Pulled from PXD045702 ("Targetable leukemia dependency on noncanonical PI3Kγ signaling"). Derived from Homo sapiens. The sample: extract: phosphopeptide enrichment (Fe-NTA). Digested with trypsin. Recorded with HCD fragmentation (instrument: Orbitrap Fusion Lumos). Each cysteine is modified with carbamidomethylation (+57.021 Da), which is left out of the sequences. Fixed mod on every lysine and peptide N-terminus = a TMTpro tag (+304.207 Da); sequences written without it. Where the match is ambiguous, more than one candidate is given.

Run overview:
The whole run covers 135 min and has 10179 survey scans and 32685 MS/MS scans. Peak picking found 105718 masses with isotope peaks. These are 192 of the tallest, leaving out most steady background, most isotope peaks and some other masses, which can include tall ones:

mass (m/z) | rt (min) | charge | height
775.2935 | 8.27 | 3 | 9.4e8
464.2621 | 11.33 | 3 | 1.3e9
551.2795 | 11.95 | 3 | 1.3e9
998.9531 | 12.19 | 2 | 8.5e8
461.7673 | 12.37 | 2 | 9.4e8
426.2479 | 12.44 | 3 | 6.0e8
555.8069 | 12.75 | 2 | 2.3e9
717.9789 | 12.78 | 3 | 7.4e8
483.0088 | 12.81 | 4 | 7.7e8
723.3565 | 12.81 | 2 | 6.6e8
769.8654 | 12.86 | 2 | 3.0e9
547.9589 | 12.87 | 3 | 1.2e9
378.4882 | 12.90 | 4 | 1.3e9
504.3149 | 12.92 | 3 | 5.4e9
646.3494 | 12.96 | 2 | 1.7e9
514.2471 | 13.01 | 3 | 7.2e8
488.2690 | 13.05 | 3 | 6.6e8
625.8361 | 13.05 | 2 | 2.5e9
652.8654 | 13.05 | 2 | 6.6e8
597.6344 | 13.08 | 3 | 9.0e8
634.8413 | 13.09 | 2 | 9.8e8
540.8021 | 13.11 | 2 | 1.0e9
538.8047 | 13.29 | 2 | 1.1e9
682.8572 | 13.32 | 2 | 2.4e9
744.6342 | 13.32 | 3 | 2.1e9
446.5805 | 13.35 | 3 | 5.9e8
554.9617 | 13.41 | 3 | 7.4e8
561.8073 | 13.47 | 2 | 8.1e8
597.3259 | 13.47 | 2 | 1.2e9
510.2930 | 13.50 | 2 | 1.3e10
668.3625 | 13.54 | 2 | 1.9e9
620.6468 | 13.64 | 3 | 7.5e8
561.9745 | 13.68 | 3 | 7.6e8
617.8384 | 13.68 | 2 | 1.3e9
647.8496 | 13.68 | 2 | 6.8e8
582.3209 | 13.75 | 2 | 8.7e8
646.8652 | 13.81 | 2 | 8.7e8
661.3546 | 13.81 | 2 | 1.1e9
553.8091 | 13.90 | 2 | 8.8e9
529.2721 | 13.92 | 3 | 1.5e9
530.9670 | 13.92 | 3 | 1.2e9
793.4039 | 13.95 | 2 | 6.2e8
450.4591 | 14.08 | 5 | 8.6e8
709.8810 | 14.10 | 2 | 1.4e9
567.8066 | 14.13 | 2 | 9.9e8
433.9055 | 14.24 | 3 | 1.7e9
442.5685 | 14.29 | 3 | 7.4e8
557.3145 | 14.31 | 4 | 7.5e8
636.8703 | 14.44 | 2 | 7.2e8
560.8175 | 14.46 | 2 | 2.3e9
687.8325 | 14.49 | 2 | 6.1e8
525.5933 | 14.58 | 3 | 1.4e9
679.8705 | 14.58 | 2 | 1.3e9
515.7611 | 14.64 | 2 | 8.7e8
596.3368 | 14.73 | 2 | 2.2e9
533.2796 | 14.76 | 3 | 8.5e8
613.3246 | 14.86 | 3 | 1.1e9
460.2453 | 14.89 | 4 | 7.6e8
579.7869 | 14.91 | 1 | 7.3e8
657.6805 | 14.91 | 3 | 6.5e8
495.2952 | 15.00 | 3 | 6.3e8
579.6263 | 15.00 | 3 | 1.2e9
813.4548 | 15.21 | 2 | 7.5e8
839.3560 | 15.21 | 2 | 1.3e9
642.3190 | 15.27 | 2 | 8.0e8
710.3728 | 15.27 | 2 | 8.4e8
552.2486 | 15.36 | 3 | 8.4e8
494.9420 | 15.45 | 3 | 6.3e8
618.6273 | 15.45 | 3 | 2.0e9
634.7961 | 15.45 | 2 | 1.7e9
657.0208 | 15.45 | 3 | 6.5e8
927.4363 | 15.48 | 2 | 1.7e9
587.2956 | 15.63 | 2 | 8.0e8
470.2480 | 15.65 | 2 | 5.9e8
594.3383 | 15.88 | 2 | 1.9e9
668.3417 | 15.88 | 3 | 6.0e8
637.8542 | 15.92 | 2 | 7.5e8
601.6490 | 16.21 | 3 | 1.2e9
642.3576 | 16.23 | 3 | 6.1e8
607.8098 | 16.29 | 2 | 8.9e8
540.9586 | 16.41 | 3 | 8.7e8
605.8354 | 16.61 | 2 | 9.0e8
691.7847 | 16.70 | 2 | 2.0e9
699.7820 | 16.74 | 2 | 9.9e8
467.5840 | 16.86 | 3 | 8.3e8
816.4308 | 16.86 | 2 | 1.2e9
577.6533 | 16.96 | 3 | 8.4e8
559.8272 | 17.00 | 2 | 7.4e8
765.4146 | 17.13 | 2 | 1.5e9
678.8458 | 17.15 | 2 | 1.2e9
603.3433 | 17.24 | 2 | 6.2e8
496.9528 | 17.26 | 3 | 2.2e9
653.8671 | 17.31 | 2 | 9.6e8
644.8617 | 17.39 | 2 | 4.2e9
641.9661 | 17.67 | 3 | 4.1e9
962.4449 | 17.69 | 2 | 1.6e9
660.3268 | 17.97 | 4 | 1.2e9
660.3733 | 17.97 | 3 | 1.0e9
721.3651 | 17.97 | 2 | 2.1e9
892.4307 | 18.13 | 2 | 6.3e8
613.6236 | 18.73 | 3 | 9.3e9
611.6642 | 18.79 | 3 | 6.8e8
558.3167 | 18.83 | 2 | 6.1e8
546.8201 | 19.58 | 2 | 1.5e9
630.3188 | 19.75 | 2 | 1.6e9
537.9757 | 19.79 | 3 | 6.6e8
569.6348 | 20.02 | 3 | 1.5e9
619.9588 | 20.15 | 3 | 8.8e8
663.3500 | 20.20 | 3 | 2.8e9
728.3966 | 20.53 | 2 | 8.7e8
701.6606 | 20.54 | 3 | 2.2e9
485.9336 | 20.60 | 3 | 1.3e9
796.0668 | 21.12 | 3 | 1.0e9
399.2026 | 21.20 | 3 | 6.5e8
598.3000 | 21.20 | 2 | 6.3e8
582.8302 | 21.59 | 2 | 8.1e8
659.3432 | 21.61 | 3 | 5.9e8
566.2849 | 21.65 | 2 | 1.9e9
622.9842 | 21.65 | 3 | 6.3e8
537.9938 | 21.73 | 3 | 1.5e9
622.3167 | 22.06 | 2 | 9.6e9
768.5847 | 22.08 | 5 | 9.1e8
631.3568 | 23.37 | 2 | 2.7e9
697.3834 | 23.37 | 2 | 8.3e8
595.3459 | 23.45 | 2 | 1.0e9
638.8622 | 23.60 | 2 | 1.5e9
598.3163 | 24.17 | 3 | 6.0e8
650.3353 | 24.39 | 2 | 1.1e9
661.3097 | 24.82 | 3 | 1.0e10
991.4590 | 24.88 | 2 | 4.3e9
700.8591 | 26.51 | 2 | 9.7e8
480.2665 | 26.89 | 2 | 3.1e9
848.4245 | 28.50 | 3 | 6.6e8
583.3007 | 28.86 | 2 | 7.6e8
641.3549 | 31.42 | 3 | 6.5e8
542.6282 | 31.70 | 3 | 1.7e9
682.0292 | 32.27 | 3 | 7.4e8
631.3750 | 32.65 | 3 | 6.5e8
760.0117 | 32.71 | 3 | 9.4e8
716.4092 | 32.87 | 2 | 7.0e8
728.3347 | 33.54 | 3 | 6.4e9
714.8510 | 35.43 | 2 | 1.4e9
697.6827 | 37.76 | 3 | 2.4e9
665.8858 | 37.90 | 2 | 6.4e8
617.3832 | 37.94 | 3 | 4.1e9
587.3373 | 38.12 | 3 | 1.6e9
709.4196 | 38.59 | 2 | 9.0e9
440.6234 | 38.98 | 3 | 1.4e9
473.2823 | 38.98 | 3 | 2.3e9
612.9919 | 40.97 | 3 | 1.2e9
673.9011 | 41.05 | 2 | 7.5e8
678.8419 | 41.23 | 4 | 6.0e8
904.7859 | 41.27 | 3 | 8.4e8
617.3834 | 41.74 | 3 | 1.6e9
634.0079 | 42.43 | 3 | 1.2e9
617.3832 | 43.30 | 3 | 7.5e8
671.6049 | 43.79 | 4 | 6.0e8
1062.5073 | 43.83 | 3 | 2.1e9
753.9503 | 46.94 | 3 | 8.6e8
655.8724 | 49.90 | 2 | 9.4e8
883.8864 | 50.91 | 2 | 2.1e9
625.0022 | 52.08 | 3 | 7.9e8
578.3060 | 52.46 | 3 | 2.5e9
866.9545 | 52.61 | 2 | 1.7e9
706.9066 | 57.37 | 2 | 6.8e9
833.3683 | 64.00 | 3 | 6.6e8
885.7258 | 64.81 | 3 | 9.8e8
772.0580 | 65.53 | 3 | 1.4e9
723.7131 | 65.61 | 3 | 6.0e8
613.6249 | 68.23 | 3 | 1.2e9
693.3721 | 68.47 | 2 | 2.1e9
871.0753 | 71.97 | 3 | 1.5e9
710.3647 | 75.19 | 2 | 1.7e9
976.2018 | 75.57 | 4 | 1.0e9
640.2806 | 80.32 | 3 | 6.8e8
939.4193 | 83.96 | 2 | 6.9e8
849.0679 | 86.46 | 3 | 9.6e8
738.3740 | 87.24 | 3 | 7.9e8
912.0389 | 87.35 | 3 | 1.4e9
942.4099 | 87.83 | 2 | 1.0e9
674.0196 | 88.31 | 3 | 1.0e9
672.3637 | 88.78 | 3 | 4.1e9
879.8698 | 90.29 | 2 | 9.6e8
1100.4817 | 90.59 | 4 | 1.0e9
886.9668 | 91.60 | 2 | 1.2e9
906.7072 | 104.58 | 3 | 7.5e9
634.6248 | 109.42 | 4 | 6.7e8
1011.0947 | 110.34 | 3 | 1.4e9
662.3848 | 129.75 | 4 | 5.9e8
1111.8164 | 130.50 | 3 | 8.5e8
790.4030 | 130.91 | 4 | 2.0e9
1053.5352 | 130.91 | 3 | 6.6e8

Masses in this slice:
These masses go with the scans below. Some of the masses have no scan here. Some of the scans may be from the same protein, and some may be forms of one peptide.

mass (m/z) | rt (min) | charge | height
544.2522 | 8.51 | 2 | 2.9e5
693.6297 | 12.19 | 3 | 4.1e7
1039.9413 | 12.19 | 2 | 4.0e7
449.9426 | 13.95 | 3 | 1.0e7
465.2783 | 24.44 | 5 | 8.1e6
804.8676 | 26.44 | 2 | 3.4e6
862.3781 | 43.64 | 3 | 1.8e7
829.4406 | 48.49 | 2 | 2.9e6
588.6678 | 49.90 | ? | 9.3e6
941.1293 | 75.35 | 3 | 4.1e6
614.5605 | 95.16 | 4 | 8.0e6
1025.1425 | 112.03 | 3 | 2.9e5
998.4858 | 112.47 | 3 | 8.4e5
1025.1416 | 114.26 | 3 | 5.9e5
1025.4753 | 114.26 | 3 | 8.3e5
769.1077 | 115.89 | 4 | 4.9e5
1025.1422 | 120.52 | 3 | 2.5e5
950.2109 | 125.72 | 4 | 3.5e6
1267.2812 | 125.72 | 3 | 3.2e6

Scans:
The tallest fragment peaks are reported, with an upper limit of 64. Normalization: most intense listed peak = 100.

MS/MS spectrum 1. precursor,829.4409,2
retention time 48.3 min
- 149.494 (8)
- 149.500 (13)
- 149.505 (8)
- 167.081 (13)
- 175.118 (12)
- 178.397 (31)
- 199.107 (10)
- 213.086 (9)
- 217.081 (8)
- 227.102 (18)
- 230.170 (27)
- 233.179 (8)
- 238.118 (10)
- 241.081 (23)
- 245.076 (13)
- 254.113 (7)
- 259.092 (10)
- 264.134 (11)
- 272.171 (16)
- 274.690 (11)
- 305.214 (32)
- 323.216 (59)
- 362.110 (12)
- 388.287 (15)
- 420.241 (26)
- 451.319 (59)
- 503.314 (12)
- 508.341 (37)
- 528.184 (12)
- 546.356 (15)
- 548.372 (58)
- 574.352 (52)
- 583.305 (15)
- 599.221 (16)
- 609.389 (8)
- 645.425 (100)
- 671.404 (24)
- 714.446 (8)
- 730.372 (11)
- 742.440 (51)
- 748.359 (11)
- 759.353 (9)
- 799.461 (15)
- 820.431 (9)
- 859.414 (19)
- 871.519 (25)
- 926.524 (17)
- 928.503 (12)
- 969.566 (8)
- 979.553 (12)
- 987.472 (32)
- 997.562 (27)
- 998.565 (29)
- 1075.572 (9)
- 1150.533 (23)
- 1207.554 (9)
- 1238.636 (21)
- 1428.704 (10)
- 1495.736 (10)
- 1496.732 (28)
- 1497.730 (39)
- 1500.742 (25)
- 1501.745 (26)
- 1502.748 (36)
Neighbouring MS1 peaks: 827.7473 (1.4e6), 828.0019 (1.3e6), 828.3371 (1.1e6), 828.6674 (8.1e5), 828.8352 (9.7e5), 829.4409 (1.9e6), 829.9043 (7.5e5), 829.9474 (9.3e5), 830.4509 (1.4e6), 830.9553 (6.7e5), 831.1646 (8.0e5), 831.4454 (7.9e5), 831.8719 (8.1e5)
Explained peaks: intact tag 305.21; b1 420.24; y1 451.32; y2 508.34; b2 583.31; y3 671.40; b3 730.37; y4 799.46; precursor-H2O²⁺ 820.43; b4 859.41; y5 928.50; b5 987.47; y6 1075.57; b6 1150.53; b7 1207.55; y7 1238.64
Match: DYFEQYGK
Estimated confidence: 0.99
Source protein: Heterogeneous nuclear ribonucleoprotein A1 (HNRNPA1, P09651) (or a close relative)

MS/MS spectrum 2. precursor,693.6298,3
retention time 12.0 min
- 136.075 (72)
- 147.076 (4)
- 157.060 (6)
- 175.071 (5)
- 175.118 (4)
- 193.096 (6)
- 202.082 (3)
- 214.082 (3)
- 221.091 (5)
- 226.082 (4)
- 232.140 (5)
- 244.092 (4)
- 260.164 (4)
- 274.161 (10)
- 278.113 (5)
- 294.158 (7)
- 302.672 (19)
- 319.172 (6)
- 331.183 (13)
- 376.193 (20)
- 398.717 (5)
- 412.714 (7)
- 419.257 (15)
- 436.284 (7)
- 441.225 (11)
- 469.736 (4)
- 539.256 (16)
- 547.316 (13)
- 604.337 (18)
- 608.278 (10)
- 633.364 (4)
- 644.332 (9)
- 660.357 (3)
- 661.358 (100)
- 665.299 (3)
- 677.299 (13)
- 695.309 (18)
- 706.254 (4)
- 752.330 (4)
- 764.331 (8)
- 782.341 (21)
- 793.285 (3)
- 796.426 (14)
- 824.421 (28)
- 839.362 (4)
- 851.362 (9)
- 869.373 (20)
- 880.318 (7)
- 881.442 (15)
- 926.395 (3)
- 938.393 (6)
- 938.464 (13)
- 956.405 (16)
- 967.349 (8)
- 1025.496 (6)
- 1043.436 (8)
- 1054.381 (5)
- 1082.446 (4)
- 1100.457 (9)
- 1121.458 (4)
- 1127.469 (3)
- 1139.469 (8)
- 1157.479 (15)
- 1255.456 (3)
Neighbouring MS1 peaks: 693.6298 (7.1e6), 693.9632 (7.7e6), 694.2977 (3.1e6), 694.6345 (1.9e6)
Explained peaks: immonium Y 136.08; internal-SS-CO 147.08; internal-SS-H2O 157.06; internal-SS 175.07; y1 175.12; internal-GY-CO 193.10; internal-GGS 202.08; internal-GY 221.09; y2 232.14; internal-GGY 278.11; y3 319.17; y4 376.19; b1 419.26; y5 539.26; b2 547.32; b3 604.34; y6-H3PO4 608.28; a4 633.36; b4-NH3 644.33; b4 661.36; y7-H3PO4 695.31; y6 706.25; y8-H3PO4 782.34; y7 793.29; a5 796.43; b5 824.42; y9-H3PO4 869.37; y8 880.32; b6 881.44; b7 938.46; y10-H3PO4 956.41; y9 967.35; b8 1025.50; y11-H3PO4 1043.44; y10 1054.38; y12-H3PO4 1100.46; y13-H3PO4 1157.48; y13 1255.46
Match: NQGGYGGSSSSSS[Phospho]YGSGR
Estimated confidence: 0.98
Source protein: Heterogeneous nuclear ribonucleoprotein A1 (HNRNPA1, P09651) (or a close relative)

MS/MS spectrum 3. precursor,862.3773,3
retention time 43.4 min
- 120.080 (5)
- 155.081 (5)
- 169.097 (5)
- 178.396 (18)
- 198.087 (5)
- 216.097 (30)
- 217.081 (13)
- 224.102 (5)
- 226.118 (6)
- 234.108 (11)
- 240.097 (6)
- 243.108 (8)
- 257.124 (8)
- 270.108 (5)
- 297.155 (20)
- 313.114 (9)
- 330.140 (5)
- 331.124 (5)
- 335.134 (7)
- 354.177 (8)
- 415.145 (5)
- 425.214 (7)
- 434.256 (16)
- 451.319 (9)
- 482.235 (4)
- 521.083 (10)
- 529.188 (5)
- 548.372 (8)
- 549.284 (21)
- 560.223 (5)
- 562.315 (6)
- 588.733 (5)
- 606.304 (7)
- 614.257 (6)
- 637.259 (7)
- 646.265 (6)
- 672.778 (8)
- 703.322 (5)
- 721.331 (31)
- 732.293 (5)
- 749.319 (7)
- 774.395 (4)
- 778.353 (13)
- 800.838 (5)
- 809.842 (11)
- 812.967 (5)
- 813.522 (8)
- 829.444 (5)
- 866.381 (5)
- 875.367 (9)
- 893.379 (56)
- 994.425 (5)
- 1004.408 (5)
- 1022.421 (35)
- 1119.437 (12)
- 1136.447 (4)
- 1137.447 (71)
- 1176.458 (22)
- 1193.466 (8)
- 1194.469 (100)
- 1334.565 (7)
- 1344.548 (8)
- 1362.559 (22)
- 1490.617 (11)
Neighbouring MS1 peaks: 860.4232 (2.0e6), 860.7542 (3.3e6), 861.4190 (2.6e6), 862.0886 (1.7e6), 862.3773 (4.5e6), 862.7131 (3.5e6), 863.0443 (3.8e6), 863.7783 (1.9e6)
Explained peaks: immonium F 120.08; internal-GP 155.08; internal-PA 169.10; y2-H2O 216.10; y2-NH3 217.08; internal-GPA 226.12; y2 234.11; internal-NQ 243.11; internal-QQ 257.12; internal-DGP 270.11; internal-PAQ 297.16; y3-H2O 330.14; y3-NH3 331.12; internal-GPAQ 354.18; internal-PAQQ 425.21; b1 434.26; b2 549.28; b3 606.30; b4-H2O 703.32; b4 721.33; y7-H2O 749.32; b5 778.35; b6-H2O 875.37; b6 893.38; a7 994.43; b7-H2O 1004.41; b7 1022.42; b8-H2O 1119.44; b8 1137.45; b9-H2O 1176.46; b9 1194.47; a11 1334.57; b11-H2O 1344.55; b11 1362.56; b12 1490.62
Match: EDGDGDEDGPAQQLSGFNTNQS
Estimated confidence: 0.99
Source protein: Rho GTPase-activating protein 45 (ARHGAP45, Q92619)

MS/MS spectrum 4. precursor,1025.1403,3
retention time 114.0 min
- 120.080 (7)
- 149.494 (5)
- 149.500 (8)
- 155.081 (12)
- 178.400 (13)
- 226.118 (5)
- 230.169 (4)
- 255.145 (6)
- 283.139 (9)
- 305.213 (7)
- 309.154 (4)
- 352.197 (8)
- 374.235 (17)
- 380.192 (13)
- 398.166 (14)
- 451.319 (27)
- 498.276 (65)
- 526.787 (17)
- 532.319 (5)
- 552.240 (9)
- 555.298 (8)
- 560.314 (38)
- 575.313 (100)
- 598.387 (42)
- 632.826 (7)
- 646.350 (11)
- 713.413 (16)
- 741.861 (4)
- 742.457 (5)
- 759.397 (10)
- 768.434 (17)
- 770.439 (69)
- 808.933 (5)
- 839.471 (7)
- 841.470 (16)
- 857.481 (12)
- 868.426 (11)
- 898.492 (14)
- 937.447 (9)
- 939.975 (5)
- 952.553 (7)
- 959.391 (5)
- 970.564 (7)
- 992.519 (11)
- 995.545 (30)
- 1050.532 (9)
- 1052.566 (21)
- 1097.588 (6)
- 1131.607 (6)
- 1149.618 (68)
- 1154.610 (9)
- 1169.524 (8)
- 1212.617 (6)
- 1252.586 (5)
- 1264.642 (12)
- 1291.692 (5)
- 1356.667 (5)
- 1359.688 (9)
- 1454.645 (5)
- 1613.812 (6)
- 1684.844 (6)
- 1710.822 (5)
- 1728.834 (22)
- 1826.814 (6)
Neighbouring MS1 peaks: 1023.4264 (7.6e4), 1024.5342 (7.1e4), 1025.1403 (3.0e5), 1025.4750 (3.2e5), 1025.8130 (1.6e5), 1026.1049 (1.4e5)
Explained peaks: immonium F 120.08; internal-PG 155.08; internal-PGA 226.12; internal-GPGA 283.14; intact tag 305.21; internal-PGPG 309.15; internal-PGPGA 380.19; internal-PGAGD 398.17; y1 451.32; y7²⁺ 498.28; y8²⁺ 526.79; b2-H3PO4 560.31; y9²⁺ 575.31; y2 598.39; y10²⁺ 632.83; y3 713.41; y4 770.44; y5 841.47; b5-H3PO4 857.48; b4 868.43; y6 898.49; b5-H2O 937.45; b6-H3PO4 970.56; y7 995.55; b6-H2O 1050.53; y8 1052.57; y9-H2O 1131.61; y9 1149.62; b8-H3PO4 1252.59; y10 1264.64; b10-H3PO4 1454.65; b14-H3PO4 1826.81
Match: S[Phospho]WPLSIS[Phospho]DSDSGLDPGPGAGDFK
Estimated confidence: 0.80
Other possibilities: S[Phospho]WPLSISDS[Phospho]DSGLDPGPGAGDFK (prob. 0.15)
The site of the modification is ambiguous.
Source protein: Rho GTPase-activating protein 45 (ARHGAP45, Q92619)

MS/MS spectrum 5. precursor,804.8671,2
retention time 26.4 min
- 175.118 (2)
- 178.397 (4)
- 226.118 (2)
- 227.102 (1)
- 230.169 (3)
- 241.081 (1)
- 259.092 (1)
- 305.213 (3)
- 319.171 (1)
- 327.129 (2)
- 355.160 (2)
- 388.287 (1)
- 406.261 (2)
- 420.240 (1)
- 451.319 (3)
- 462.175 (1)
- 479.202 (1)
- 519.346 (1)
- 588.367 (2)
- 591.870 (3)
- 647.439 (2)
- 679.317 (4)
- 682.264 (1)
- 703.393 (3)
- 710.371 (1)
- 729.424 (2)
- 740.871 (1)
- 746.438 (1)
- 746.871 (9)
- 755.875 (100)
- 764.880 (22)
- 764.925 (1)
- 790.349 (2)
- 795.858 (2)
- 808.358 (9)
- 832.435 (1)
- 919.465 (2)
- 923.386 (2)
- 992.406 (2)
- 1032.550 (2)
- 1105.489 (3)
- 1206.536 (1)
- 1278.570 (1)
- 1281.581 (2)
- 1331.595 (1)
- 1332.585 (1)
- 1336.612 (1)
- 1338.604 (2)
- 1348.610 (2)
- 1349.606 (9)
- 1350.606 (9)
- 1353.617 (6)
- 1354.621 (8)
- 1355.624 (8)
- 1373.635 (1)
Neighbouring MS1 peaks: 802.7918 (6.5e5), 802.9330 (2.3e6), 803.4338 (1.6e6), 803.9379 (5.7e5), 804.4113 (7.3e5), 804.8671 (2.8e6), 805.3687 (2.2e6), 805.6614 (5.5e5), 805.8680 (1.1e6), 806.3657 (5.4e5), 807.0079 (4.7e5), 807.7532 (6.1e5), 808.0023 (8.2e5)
Explained peaks: y1 175.12; intact tag 305.21; y3 319.17; b1 406.26; y4-NH3 462.18; y4 479.20; b2 519.35; b3-H3PO4 588.37; y6 679.32; b4-H3PO4 703.39; precursor-H3PO4²⁺ 755.88; y7-H2O 790.35; precursor-H2O²⁺ 795.86; y7 808.36; b5-H3PO4 832.44; b6-H3PO4 919.47; y8 923.39; y9-H3PO4 992.41; b7-H3PO4 1032.55; y10-H3PO4 1105.49
Match: TLS[Phospho]DESLCSGR
Estimated confidence: 0.99
Source protein: Signal-induced proliferation-associated 1-like protein 3 (SIPA1L3, O60292)

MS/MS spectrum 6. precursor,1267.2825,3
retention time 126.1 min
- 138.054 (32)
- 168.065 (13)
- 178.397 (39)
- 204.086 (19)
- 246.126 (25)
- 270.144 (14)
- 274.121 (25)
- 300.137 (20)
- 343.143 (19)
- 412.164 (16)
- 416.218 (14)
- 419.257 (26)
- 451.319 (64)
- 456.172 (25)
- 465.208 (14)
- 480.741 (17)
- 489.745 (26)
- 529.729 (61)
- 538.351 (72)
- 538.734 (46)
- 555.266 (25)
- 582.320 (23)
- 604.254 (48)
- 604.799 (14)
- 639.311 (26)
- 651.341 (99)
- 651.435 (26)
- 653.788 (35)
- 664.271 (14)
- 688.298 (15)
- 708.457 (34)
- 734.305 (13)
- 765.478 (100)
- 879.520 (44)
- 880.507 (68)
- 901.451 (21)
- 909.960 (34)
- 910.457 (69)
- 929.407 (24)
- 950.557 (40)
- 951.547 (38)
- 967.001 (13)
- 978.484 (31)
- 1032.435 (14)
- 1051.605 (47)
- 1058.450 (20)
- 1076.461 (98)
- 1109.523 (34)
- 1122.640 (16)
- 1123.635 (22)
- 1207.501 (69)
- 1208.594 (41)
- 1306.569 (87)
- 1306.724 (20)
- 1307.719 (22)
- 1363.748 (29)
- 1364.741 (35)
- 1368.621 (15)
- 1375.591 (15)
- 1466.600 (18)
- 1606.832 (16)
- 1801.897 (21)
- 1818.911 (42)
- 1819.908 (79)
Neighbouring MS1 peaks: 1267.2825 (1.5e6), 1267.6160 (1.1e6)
Explained peaks: internal-CI-CO 246.13; internal-CI 274.12; b1 419.26; y1 451.32; internal-PDGGE 456.17; y2 538.35; b2 582.32; b3-H3PO4 651.34; y3 651.44; y4 708.46; y5 765.48; y6 879.52; y17-NH3²⁺ 901.45; y17²⁺ 909.96; y17²⁺ M+1 910.46; b5-H2O 929.41; y7 950.56; b6-H3PO4 978.48; y8 1051.61; b6-H2O 1058.45; b6 1076.46; b7-H3PO4 1109.52; y9 1122.64; y9 M+1 1123.64; b7 1207.50; b8-H3PO4 1208.59; b8 1306.57; y11 1306.72; y11 M+1 1307.72; y12 1363.75; y12 M+1 1364.74; b9-H3PO4 1368.62; b9 1466.60; y15 1606.83; y17-NH3 1801.90; y17 1818.91; y17 M+1 1819.91
Match: NYS[Phospho]PTEMVCISSLLPDGGEGPSATANGGLSK isolated at M+2
Estimated confidence: 0.99
Source protein: P-selectin glycoprotein ligand 1 (SELPLG, Q14242)

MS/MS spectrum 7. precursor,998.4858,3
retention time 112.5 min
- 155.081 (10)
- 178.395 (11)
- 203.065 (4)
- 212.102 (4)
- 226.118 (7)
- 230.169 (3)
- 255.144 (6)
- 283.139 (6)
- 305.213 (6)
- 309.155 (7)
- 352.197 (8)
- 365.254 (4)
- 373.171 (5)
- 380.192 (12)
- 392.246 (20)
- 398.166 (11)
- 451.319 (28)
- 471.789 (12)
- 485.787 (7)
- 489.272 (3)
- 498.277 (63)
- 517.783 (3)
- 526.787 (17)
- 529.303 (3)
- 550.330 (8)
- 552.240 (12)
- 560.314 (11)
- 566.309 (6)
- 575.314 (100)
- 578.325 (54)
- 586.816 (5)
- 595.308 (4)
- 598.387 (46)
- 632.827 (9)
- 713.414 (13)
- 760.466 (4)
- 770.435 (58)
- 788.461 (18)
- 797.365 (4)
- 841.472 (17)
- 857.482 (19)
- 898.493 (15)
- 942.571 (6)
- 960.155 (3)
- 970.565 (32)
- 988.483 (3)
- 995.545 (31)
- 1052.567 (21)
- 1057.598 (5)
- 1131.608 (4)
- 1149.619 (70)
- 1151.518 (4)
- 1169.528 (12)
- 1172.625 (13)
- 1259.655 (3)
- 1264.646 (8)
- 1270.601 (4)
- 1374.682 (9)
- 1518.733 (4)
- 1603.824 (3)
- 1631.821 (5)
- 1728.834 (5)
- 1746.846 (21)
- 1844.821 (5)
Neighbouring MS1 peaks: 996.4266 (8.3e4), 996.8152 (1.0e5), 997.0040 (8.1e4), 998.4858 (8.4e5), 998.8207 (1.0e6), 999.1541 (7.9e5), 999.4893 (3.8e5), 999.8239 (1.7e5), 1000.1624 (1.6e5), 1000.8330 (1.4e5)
Explained peaks: internal-PG 155.08; internal-SD 203.07; internal-GPG 212.10; internal-PGA 226.12; internal-GPGA 283.14; intact tag 305.21; internal-PGPG 309.16; internal-DSGL 373.17; internal-PGPGA 380.19; b1 392.25; internal-PGAGD 398.17; y1 451.32; y7-H2O²⁺ 489.27; y7²⁺ 498.28; y8-H2O²⁺ 517.78; y8²⁺ 526.79; a2 550.33; b2-H2O 560.31; y9-H2O²⁺ 566.31; y9²⁺ 575.31; b2 578.33; y2 598.39; y10²⁺ 632.83; y3 713.41; a4 760.47; y4 770.44; b4 788.46; y5 841.47; b5-H3PO4 857.48; y6 898.49; b6-H3PO4 970.57; y7 995.55; y8 1052.57; b7-H3PO4 1057.60; y9-H2O 1131.61; y9 1149.62; y20-NH3²⁺ 1151.52; b8-H3PO4 1172.63; b9-H3PO4 1259.66; y10 1264.65; b8 1270.60; b10-H3PO4 1374.68; b12-H3PO4 1518.73; b13-H3PO4 1631.82; b14-H3PO4 1746.85; b14 1844.82
Match: SWPLS[Phospho]ISDSDSGLDPGPGAGDFK
Estimated confidence: 0.98
Source protein: Rho GTPase-activating protein 45 (ARHGAP45, Q92619)

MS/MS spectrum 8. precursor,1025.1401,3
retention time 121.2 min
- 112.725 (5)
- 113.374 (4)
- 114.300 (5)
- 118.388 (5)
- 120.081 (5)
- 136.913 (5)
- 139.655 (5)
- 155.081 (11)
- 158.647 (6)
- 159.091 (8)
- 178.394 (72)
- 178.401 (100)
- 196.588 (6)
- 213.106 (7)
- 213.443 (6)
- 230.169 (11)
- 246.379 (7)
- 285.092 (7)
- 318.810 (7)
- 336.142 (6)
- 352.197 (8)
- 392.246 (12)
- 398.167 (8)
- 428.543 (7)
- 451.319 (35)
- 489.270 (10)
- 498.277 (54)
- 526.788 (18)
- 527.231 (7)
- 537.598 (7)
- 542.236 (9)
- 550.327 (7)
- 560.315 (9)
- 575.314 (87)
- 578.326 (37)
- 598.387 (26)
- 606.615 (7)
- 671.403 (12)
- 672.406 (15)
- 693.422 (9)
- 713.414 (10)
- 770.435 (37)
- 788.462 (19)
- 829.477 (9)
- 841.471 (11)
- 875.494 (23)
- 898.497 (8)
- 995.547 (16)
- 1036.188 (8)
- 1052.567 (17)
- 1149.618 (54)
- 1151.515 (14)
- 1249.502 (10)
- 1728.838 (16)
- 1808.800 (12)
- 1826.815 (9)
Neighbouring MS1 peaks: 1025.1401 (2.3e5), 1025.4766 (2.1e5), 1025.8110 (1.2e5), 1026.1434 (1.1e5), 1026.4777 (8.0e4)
Explained peaks: immonium F 120.08; internal-PG 155.08; immonium W 159.09; b1 392.25; internal-PGAGD 398.17; y1 451.32; y7-H2O²⁺ 489.27; y7²⁺ 498.28; y8²⁺ 526.79; a2 550.33; b2-H2O 560.32; y9²⁺ 575.31; b2 578.33; y2 598.39; y3 713.41; y4 770.44; b4 788.46; y5 841.47; b5 875.49; y6 898.50; y7 995.55; y8 1052.57; y9 1149.62; b14-H3PO4 1826.82
Match: SWPLSIS[Phospho]DS[Phospho]DSGLDPGPGAGDFK
Estimated confidence: 0.40
Other possibilities: SWPLSIS[Phospho]DSDS[Phospho]GLDPGPGAGDFK (prob. 0.35); SWPLSISDS[Phospho]DS[Phospho]GLDPGPGAGDFK (prob. 0.15)
The site of the modification is ambiguous.
Source protein: Rho GTPase-activating protein 45 (ARHGAP45, Q92619)

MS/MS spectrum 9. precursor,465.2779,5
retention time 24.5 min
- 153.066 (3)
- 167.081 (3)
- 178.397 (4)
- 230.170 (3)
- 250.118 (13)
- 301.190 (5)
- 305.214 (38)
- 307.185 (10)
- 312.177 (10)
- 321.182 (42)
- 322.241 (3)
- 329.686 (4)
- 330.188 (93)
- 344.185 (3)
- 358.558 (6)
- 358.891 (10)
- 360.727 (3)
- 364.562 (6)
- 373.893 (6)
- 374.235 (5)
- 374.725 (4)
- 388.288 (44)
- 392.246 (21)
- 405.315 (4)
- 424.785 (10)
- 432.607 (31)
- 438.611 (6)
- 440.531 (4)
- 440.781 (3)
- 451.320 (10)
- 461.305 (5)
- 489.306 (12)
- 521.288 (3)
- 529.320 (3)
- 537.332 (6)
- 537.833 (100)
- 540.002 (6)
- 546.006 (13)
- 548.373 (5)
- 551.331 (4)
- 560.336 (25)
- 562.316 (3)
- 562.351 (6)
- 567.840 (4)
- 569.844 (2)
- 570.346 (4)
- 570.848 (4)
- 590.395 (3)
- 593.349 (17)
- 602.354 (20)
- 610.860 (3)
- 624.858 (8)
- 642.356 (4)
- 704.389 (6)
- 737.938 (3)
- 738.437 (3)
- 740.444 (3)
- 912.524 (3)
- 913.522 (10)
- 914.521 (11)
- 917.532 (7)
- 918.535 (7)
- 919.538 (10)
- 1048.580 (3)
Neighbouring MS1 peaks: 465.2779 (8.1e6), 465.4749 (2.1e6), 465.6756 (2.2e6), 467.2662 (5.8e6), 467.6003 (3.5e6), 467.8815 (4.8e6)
Explained peaks: intact tag 305.21; y6³⁺ 358.89; b1 392.25; y4²⁺ 424.79; y1 451.32; y5²⁺ 489.31; b2 521.29; y6-NH3²⁺ 529.32; y6²⁺ 537.83; y8³⁺ 546.01; b5-H2O²⁺ 551.33; b5²⁺ 560.34; a3 562.32; y2-NH3 590.40; y7-H2O²⁺ 593.35; y7²⁺ 602.35; b6²⁺ 624.86
Match: SES[Dehydrated]PKEPEQLRK
Estimated confidence: 0.85
Source protein: Heterogeneous nuclear ribonucleoprotein A1 (HNRNPA1, P09651) (or a close relative)

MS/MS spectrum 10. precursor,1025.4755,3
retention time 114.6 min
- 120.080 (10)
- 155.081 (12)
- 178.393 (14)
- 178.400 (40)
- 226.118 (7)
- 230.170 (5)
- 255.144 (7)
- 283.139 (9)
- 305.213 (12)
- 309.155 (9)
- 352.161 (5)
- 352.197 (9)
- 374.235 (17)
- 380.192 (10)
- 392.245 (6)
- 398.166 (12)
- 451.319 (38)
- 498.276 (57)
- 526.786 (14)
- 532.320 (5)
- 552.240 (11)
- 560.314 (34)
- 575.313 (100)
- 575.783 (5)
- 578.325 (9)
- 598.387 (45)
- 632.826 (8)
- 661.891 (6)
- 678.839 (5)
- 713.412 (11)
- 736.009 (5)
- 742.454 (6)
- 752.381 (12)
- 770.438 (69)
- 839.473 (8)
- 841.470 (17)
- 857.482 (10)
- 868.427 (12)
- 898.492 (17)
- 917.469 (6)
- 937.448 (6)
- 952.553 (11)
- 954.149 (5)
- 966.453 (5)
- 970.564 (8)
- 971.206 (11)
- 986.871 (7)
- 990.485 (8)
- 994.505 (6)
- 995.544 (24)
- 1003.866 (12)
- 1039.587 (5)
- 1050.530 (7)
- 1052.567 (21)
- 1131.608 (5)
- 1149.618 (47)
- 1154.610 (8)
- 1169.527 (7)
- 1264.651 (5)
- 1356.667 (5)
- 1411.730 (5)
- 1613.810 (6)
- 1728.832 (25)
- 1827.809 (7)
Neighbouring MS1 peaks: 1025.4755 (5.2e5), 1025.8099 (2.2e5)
Explained peaks: immonium F 120.08; internal-PG 155.08; internal-PGA 226.12; internal-GPGA 283.14; intact tag 305.21; internal-PGPG 309.16; internal-PGPGA 380.19; internal-PGAGD 398.17; y1 451.32; y7²⁺ 498.28; y8²⁺ 526.79; b2-H3PO4 560.31; y9²⁺ 575.31; y2 598.39; y10²⁺ 632.83; y3 713.41; y4 770.44; y5 841.47; b5-H3PO4 857.48; b4 868.43; y6 898.49; b5-H2O 937.45; b6-H3PO4 970.56; y7 995.54; b6-H2O 1050.53; y8 1052.57; y9-H2O 1131.61; y9 1149.62; y10 1264.65
Match: S[Phospho]WPLSIS[Phospho]DSDSGLDPGPGAGDFK isolated at M+1
Estimated confidence: 0.35
Other possibilities: S[Phospho]WPLSISDS[Phospho]DSGLDPGPGAGDFK isolated at M+1 (prob. 0.20); S[Phospho]WPLSISDSDS[Phospho]GLDPGPGAGDFK isolated at M+1 (prob. 0.15); SWPLS[Phospho]IS[Phospho]DSDSGLDPGPGAGDFK isolated at M+1 (prob. 0.10)
The site of the modification is ambiguous.
Source protein: Rho GTPase-activating protein 45 (ARHGAP45, Q92619)

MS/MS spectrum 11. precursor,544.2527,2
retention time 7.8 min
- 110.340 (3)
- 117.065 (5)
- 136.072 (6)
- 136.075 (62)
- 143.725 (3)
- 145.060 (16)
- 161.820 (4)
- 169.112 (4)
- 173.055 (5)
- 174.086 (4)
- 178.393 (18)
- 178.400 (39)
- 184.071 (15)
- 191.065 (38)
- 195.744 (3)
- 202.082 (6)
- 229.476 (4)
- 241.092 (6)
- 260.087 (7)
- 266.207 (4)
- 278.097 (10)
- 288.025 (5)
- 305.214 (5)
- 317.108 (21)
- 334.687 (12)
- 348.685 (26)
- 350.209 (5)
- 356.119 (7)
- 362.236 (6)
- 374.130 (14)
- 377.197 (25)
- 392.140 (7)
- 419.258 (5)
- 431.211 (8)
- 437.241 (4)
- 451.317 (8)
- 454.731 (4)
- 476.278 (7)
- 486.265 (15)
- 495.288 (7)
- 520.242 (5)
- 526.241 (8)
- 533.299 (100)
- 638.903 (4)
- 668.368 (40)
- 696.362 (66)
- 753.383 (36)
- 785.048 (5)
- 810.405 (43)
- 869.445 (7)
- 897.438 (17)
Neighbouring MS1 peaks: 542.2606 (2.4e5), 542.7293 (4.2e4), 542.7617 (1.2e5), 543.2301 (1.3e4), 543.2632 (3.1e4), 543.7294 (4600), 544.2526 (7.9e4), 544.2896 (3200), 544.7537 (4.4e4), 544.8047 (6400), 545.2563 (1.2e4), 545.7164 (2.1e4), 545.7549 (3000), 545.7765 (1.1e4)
Explained peaks: internal-GS-CO 117.07; immonium Y 136.08; internal-GS 145.06; y2-H2O 173.06; internal-GGS-H2O 184.07; y2 191.07; internal-GGS 202.08; y3-H2O 260.09; y3 278.10; intact tag 305.21; y4-H2O 317.11; b1 362.24; y5-H2O 374.13; y5 392.14; b2 419.26; b3 476.28; b4 533.30; a5 668.37; b5 696.36; b6 753.38; b7 810.41; a8 869.45; b8 897.44
Match: GGGGYGGSGD
Estimated confidence: 0.99
Source protein: Heterogeneous nuclear ribonucleoprotein A1 (HNRNPA1, P09651) (or a close relative)

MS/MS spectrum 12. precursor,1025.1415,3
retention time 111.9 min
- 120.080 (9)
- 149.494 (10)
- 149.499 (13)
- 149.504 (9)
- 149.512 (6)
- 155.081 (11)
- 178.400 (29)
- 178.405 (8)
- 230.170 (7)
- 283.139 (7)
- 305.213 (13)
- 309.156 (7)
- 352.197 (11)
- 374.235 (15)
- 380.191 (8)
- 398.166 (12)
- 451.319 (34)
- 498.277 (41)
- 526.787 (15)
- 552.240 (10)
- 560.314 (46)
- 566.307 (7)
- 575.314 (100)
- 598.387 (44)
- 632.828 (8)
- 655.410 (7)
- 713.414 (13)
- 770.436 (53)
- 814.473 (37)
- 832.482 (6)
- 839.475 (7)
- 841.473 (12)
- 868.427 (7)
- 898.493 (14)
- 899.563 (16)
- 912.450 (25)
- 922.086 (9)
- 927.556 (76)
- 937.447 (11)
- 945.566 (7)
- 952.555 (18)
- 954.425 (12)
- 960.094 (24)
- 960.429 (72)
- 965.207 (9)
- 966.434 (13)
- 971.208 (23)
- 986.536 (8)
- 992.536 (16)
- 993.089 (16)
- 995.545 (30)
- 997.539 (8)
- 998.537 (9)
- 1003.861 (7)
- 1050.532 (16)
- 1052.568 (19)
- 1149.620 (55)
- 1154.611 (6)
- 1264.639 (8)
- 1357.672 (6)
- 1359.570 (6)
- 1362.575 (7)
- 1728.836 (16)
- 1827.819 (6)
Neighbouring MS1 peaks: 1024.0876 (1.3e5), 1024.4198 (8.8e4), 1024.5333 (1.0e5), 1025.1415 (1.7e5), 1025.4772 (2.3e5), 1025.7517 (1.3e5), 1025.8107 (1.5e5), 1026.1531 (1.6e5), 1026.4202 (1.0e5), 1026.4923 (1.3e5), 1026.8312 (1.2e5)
Compared with scan 7, this peptide measures about 79.97 Da heavier. Recurring here: scan 7's y7, y7²⁺, y8, y8²⁺, y9, y9²⁺, y10 and y10²⁺. Shifted by that mass: that scan's b4 to 868.43.
Explained peaks: immonium F 120.08; internal-PG 155.08; internal-GPGA 283.14; intact tag 305.21; internal-PGPG 309.16; internal-PGPGA 380.19; internal-PGAGD 398.17; y1 451.32; y7²⁺ 498.28; y8²⁺ 526.79; b2-H3PO4 560.31; y9-H2O²⁺ 566.31; y9²⁺ 575.31; y2 598.39; y10²⁺ 632.83; y3 713.41; y4 770.44; y5 841.47; b4 868.43; y6 898.49; b5-H3PO4 937.45; y7 995.55; b6-H3PO4 1050.53; y8 1052.57; y9 1149.62; y10 1264.64
Match: S[Phospho]WPLS[Phospho]ISDSDSGLDPGPGAGDFK
Estimated confidence: 0.90
Source protein: Rho GTPase-activating protein 45 (ARHGAP45, Q92619)

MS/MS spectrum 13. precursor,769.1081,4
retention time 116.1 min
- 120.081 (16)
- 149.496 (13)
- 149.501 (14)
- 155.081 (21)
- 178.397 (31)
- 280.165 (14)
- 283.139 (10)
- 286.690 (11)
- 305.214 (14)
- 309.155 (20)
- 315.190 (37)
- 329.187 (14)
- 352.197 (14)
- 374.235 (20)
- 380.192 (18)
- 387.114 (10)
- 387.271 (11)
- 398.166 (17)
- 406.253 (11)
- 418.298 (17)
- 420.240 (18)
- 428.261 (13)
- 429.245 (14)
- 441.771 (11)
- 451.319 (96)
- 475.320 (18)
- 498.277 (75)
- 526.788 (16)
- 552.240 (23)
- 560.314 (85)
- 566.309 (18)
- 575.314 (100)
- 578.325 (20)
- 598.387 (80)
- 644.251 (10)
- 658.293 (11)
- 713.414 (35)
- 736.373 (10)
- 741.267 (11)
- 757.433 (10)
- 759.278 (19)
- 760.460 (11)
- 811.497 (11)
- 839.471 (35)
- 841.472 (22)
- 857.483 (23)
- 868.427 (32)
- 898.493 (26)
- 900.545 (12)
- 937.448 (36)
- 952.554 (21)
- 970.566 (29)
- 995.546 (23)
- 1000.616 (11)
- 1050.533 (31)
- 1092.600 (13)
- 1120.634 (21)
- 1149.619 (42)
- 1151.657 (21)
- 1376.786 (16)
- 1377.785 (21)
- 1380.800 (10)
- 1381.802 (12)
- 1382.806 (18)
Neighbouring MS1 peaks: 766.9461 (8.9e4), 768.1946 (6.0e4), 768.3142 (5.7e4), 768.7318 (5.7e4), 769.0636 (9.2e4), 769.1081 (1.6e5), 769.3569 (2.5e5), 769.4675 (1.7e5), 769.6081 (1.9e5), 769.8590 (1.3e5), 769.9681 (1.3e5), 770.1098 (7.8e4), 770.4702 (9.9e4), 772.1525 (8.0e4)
Explained peaks: immonium F 120.08; internal-PG 155.08; internal-GPGA 283.14; intact tag 305.21; internal-PGPG 309.16; internal-PGPGA 380.19; internal-PGAGD 398.17; y1 451.32; y7²⁺ 498.28; y8²⁺ 526.79; b2-H3PO4 560.31; y9-H2O²⁺ 566.31; y9²⁺ 575.31; y2 598.39; b2 658.29; y3 713.41; y5 841.47; b5-H3PO4 857.48; b4 868.43; y6 898.49; b5-H2O 937.45; b6-H3PO4 970.57; y7 995.55; b6-H2O 1050.53; y9 1149.62
Match: S[Phospho]WPLSISDS[Phospho]DSGLDPGPGAGDFK
Estimated confidence: 0.40
Other possibilities: S[Phospho]WPLSISDSDS[Phospho]GLDPGPGAGDFK (prob. 0.30); S[Phospho]WPLSIS[Phospho]DSDSGLDPGPGAGDFK (prob. 0.30)
The site of the modification is ambiguous.
Source protein: Rho GTPase-activating protein 45 (ARHGAP45, Q92619)

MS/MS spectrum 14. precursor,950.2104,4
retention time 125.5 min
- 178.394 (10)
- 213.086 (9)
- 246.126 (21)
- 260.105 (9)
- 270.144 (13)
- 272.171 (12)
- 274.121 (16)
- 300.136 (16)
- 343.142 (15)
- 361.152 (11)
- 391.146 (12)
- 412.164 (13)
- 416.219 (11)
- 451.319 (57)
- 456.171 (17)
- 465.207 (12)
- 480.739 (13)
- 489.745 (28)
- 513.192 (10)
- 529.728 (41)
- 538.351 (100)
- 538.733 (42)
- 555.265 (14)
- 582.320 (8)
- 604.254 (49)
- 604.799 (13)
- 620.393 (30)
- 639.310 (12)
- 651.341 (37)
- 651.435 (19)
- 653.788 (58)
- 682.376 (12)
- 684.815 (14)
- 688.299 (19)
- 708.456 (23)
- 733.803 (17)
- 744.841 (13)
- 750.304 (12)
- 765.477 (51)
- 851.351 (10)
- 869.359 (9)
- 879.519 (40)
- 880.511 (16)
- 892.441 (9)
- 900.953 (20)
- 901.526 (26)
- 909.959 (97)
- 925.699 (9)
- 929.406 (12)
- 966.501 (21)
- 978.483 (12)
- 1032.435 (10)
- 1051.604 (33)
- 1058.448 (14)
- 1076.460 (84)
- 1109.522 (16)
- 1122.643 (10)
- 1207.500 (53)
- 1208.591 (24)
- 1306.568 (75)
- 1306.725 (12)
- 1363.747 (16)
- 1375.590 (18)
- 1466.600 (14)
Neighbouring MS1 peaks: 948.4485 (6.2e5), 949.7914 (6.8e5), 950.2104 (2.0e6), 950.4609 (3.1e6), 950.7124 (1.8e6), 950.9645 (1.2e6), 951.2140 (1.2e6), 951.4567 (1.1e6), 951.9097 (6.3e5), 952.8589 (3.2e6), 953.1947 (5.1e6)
Explained peaks: internal-PD 213.09; internal-CI-CO 246.13; internal-VC 260.11; internal-CI 274.12; internal-CIS-H2O 343.14; internal-CIS 361.15; internal-MVC 391.15; y1 451.32; internal-PDGGE 456.17; internal-PDGGEG 513.19; y2 538.35; b2 582.32; b3-H3PO4 651.34; y3 651.44; y12²⁺ 682.38; y4 708.46; y5 765.48; y6 879.52; y17-H2O²⁺ 900.95; y17²⁺ 909.96; b5-H2O 929.41; y18²⁺ 966.50; b6-H3PO4 978.48; y8 1051.60; b6-H2O 1058.45; b6 1076.46; b7-H3PO4 1109.52; y9 1122.64; b7 1207.50; b8-H3PO4 1208.59; b8 1306.57; y11 1306.73; y12 1363.75; b9 1466.60
Match: NYS[Phospho]PTEMVCISSLLPDGGEGPSATANGGLSK
Estimated confidence: 0.99
Source protein: P-selectin glycoprotein ligand 1 (SELPLG, Q14242)

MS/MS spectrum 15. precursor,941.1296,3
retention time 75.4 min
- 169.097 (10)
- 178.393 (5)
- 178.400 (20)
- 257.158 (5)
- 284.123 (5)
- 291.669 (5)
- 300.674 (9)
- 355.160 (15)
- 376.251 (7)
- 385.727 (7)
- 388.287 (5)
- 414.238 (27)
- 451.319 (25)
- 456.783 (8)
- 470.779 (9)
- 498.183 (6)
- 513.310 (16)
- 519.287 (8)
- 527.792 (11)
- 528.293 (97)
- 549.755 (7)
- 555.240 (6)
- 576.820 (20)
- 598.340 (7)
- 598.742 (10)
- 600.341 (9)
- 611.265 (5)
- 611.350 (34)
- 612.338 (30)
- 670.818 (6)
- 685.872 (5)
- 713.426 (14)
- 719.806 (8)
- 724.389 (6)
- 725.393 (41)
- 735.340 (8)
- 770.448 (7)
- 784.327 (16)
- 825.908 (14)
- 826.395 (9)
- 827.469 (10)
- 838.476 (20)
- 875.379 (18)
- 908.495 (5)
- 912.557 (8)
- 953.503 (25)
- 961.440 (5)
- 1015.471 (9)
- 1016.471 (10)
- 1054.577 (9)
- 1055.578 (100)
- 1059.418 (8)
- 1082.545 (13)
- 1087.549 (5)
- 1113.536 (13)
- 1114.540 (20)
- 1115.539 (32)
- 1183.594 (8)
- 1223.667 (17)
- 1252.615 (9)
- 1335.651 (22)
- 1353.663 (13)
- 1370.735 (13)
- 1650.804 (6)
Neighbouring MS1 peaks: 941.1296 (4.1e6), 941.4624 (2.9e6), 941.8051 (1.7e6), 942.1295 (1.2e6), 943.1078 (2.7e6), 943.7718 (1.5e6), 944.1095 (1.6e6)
Explained peaks: internal-PA 169.10; b2²⁺ 257.16; internal-DPA 284.12; b3-H2O²⁺ 291.67; b3²⁺ 300.67; b1 376.25; b5²⁺ 385.73; b6²⁺ 414.24; y1 451.32; b7²⁺ 470.78; b2 513.31; b8-H2O²⁺ 519.29; b8²⁺ 528.29; b9²⁺ 576.82; b3 600.34; y2 611.35; b10²⁺ 612.34; b11²⁺ 685.87; b4 713.43; y3 725.39; b5 770.45; b6 827.47; y4 838.48; y5 953.50; b8 1055.58; y6 1082.55; y7 1183.59; b10 1223.67; y8-H3PO4 1252.62; y9-H3PO4 1353.66; b11 1370.74
Match: AHSLGGLDPAFTS[Phospho]TEDLNCK
Estimated confidence: 0.90
Source protein: Signal-induced proliferation-associated 1-like protein 3 (SIPA1L3, O60292)

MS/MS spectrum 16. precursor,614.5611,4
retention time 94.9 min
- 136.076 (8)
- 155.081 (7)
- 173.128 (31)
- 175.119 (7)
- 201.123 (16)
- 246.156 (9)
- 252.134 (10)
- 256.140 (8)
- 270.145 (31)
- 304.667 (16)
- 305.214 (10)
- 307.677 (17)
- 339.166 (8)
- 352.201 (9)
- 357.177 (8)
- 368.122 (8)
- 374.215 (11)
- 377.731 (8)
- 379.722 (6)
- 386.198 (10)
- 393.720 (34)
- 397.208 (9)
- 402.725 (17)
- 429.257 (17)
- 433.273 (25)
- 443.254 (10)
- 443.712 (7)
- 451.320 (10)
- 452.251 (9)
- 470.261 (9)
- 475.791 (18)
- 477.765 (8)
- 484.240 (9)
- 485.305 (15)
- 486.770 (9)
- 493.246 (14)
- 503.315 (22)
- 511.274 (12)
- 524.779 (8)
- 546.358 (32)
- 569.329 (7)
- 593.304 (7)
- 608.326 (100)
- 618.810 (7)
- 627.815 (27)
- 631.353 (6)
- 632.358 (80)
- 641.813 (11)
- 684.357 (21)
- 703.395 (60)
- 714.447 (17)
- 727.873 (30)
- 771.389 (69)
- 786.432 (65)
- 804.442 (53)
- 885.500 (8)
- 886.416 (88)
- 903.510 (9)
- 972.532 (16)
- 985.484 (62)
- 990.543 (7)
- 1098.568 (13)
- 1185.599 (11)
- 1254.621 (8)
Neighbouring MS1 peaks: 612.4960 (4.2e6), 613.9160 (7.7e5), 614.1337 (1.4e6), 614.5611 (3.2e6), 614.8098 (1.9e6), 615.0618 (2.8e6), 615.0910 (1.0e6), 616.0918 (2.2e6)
Explained peaks: immonium Y 136.08; internal-TV-CO 173.13; y1 175.12; internal-TV 201.12; y2 246.16; y4²⁺ 256.14; y5²⁺ 304.67; intact tag 305.21; internal-SLS[Phospho] 368.12; y3 374.22; y6²⁺ 386.20; y7²⁺ 443.71; y8-H2O²⁺ 484.24; b2-H2O 485.31; y8²⁺ 493.25; b2 503.32; y4 511.27; y10²⁺ 593.30; y5 608.33; y11-H3PO4²⁺ 627.82; b3 632.36; y12-H3PO4²⁺ 684.36; b4 703.40; y13-H3PO4²⁺ 727.87; y6 771.39; b5-H2O 786.43; b5 804.44; b6-H2O 885.50; y7 886.42; b6 903.51; b7-H2O 972.53; y8 985.48; b7 990.54; y9 1098.57; y10 1185.60; y11-H3PO4 1254.62
Match: PTEATVSLS[Phospho]SLVDYPHQAR
Estimated confidence: 0.98
Source protein: Rho GTPase-activating protein 45 (ARHGAP45, Q92619)

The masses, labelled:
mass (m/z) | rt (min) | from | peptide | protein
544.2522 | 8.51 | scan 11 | GGGGYGGSGD | HNRNPA1 (or a close relative)
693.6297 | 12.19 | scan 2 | NQGGYGGSSSSSS[Phospho]YGSGR | HNRNPA1 (or a close relative)
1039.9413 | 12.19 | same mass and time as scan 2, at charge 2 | NQGGYGGSSSSSS[Phospho]YGSGR | HNRNPA1 (or a close relative)
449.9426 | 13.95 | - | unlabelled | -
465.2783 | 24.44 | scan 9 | SES[Dehydrated]PKEPEQLRK | HNRNPA1 (or a close relative)
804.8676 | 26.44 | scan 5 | TLS[Phospho]DESLCSGR | SIPA1L3
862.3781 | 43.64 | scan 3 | EDGDGDEDGPAQQLSGFNTNQS | ARHGAP45
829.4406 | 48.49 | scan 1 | DYFEQYGK | HNRNPA1 (or a close relative)
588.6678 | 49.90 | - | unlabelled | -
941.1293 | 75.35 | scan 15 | AHSLGGLDPAFTS[Phospho]TEDLNCK | SIPA1L3
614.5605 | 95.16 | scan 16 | PTEATVSLS[Phospho]SLVDYPHQAR | ARHGAP45
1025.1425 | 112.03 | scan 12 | S[Phospho]WPLS[Phospho]ISDSDSGLDPGPGAGDFK | ARHGAP45
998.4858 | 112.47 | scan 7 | SWPLS[Phospho]ISDSDSGLDPGPGAGDFK | ARHGAP45
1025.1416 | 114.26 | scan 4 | S[Phospho]WPLSIS[Phospho]DSDSGLDPGPGAGDFK (site uncertain) | ARHGAP45
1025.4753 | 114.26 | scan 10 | S[Phospho]WPLSIS[Phospho]DSDSGLDPGPGAGDFK isolated at M+1 (site uncertain) | ARHGAP45
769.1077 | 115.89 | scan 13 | S[Phospho]WPLSISDS[Phospho]DSGLDPGPGAGDFK (site uncertain) | ARHGAP45
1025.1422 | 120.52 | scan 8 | SWPLSIS[Phospho]DS[Phospho]DSGLDPGPGAGDFK (site uncertain) | ARHGAP45
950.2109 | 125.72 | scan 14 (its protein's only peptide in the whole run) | NYS[Phospho]PTEMVCISSLLPDGGEGPSATANGGLSK | SELPLG (rests on one peptide)
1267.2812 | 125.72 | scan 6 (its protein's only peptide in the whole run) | NYS[Phospho]PTEMVCISSLLPDGGEGPSATANGGLSK isolated at M+2 | SELPLG (rests on one peptide)

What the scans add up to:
- Scans 1, 2, 9 and 11: 4 peptides of Heterogeneous nuclear ribonucleoprotein A1 (HNRNPA1, P09651). These scans cover residues 4-15, 123-130, 233-242 and 353-370 of its 372 residues. Each could also come from a close relative.
- Scans 3, 4, 7, 8, 10, 12, 13 and 16: 3 peptides of Rho GTPase-activating protein 45 (ARHGAP45, Q92619). These scans cover residues 619-641, 943-961 and 1084-1105 of its 1136 residues.
- Scans 5 and 15: 2 peptides of Signal-induced proliferation-associated 1-like protein 3 (SIPA1L3, O60292). These scans cover residues 389-408 and 1542-1552 of its 1781 residues.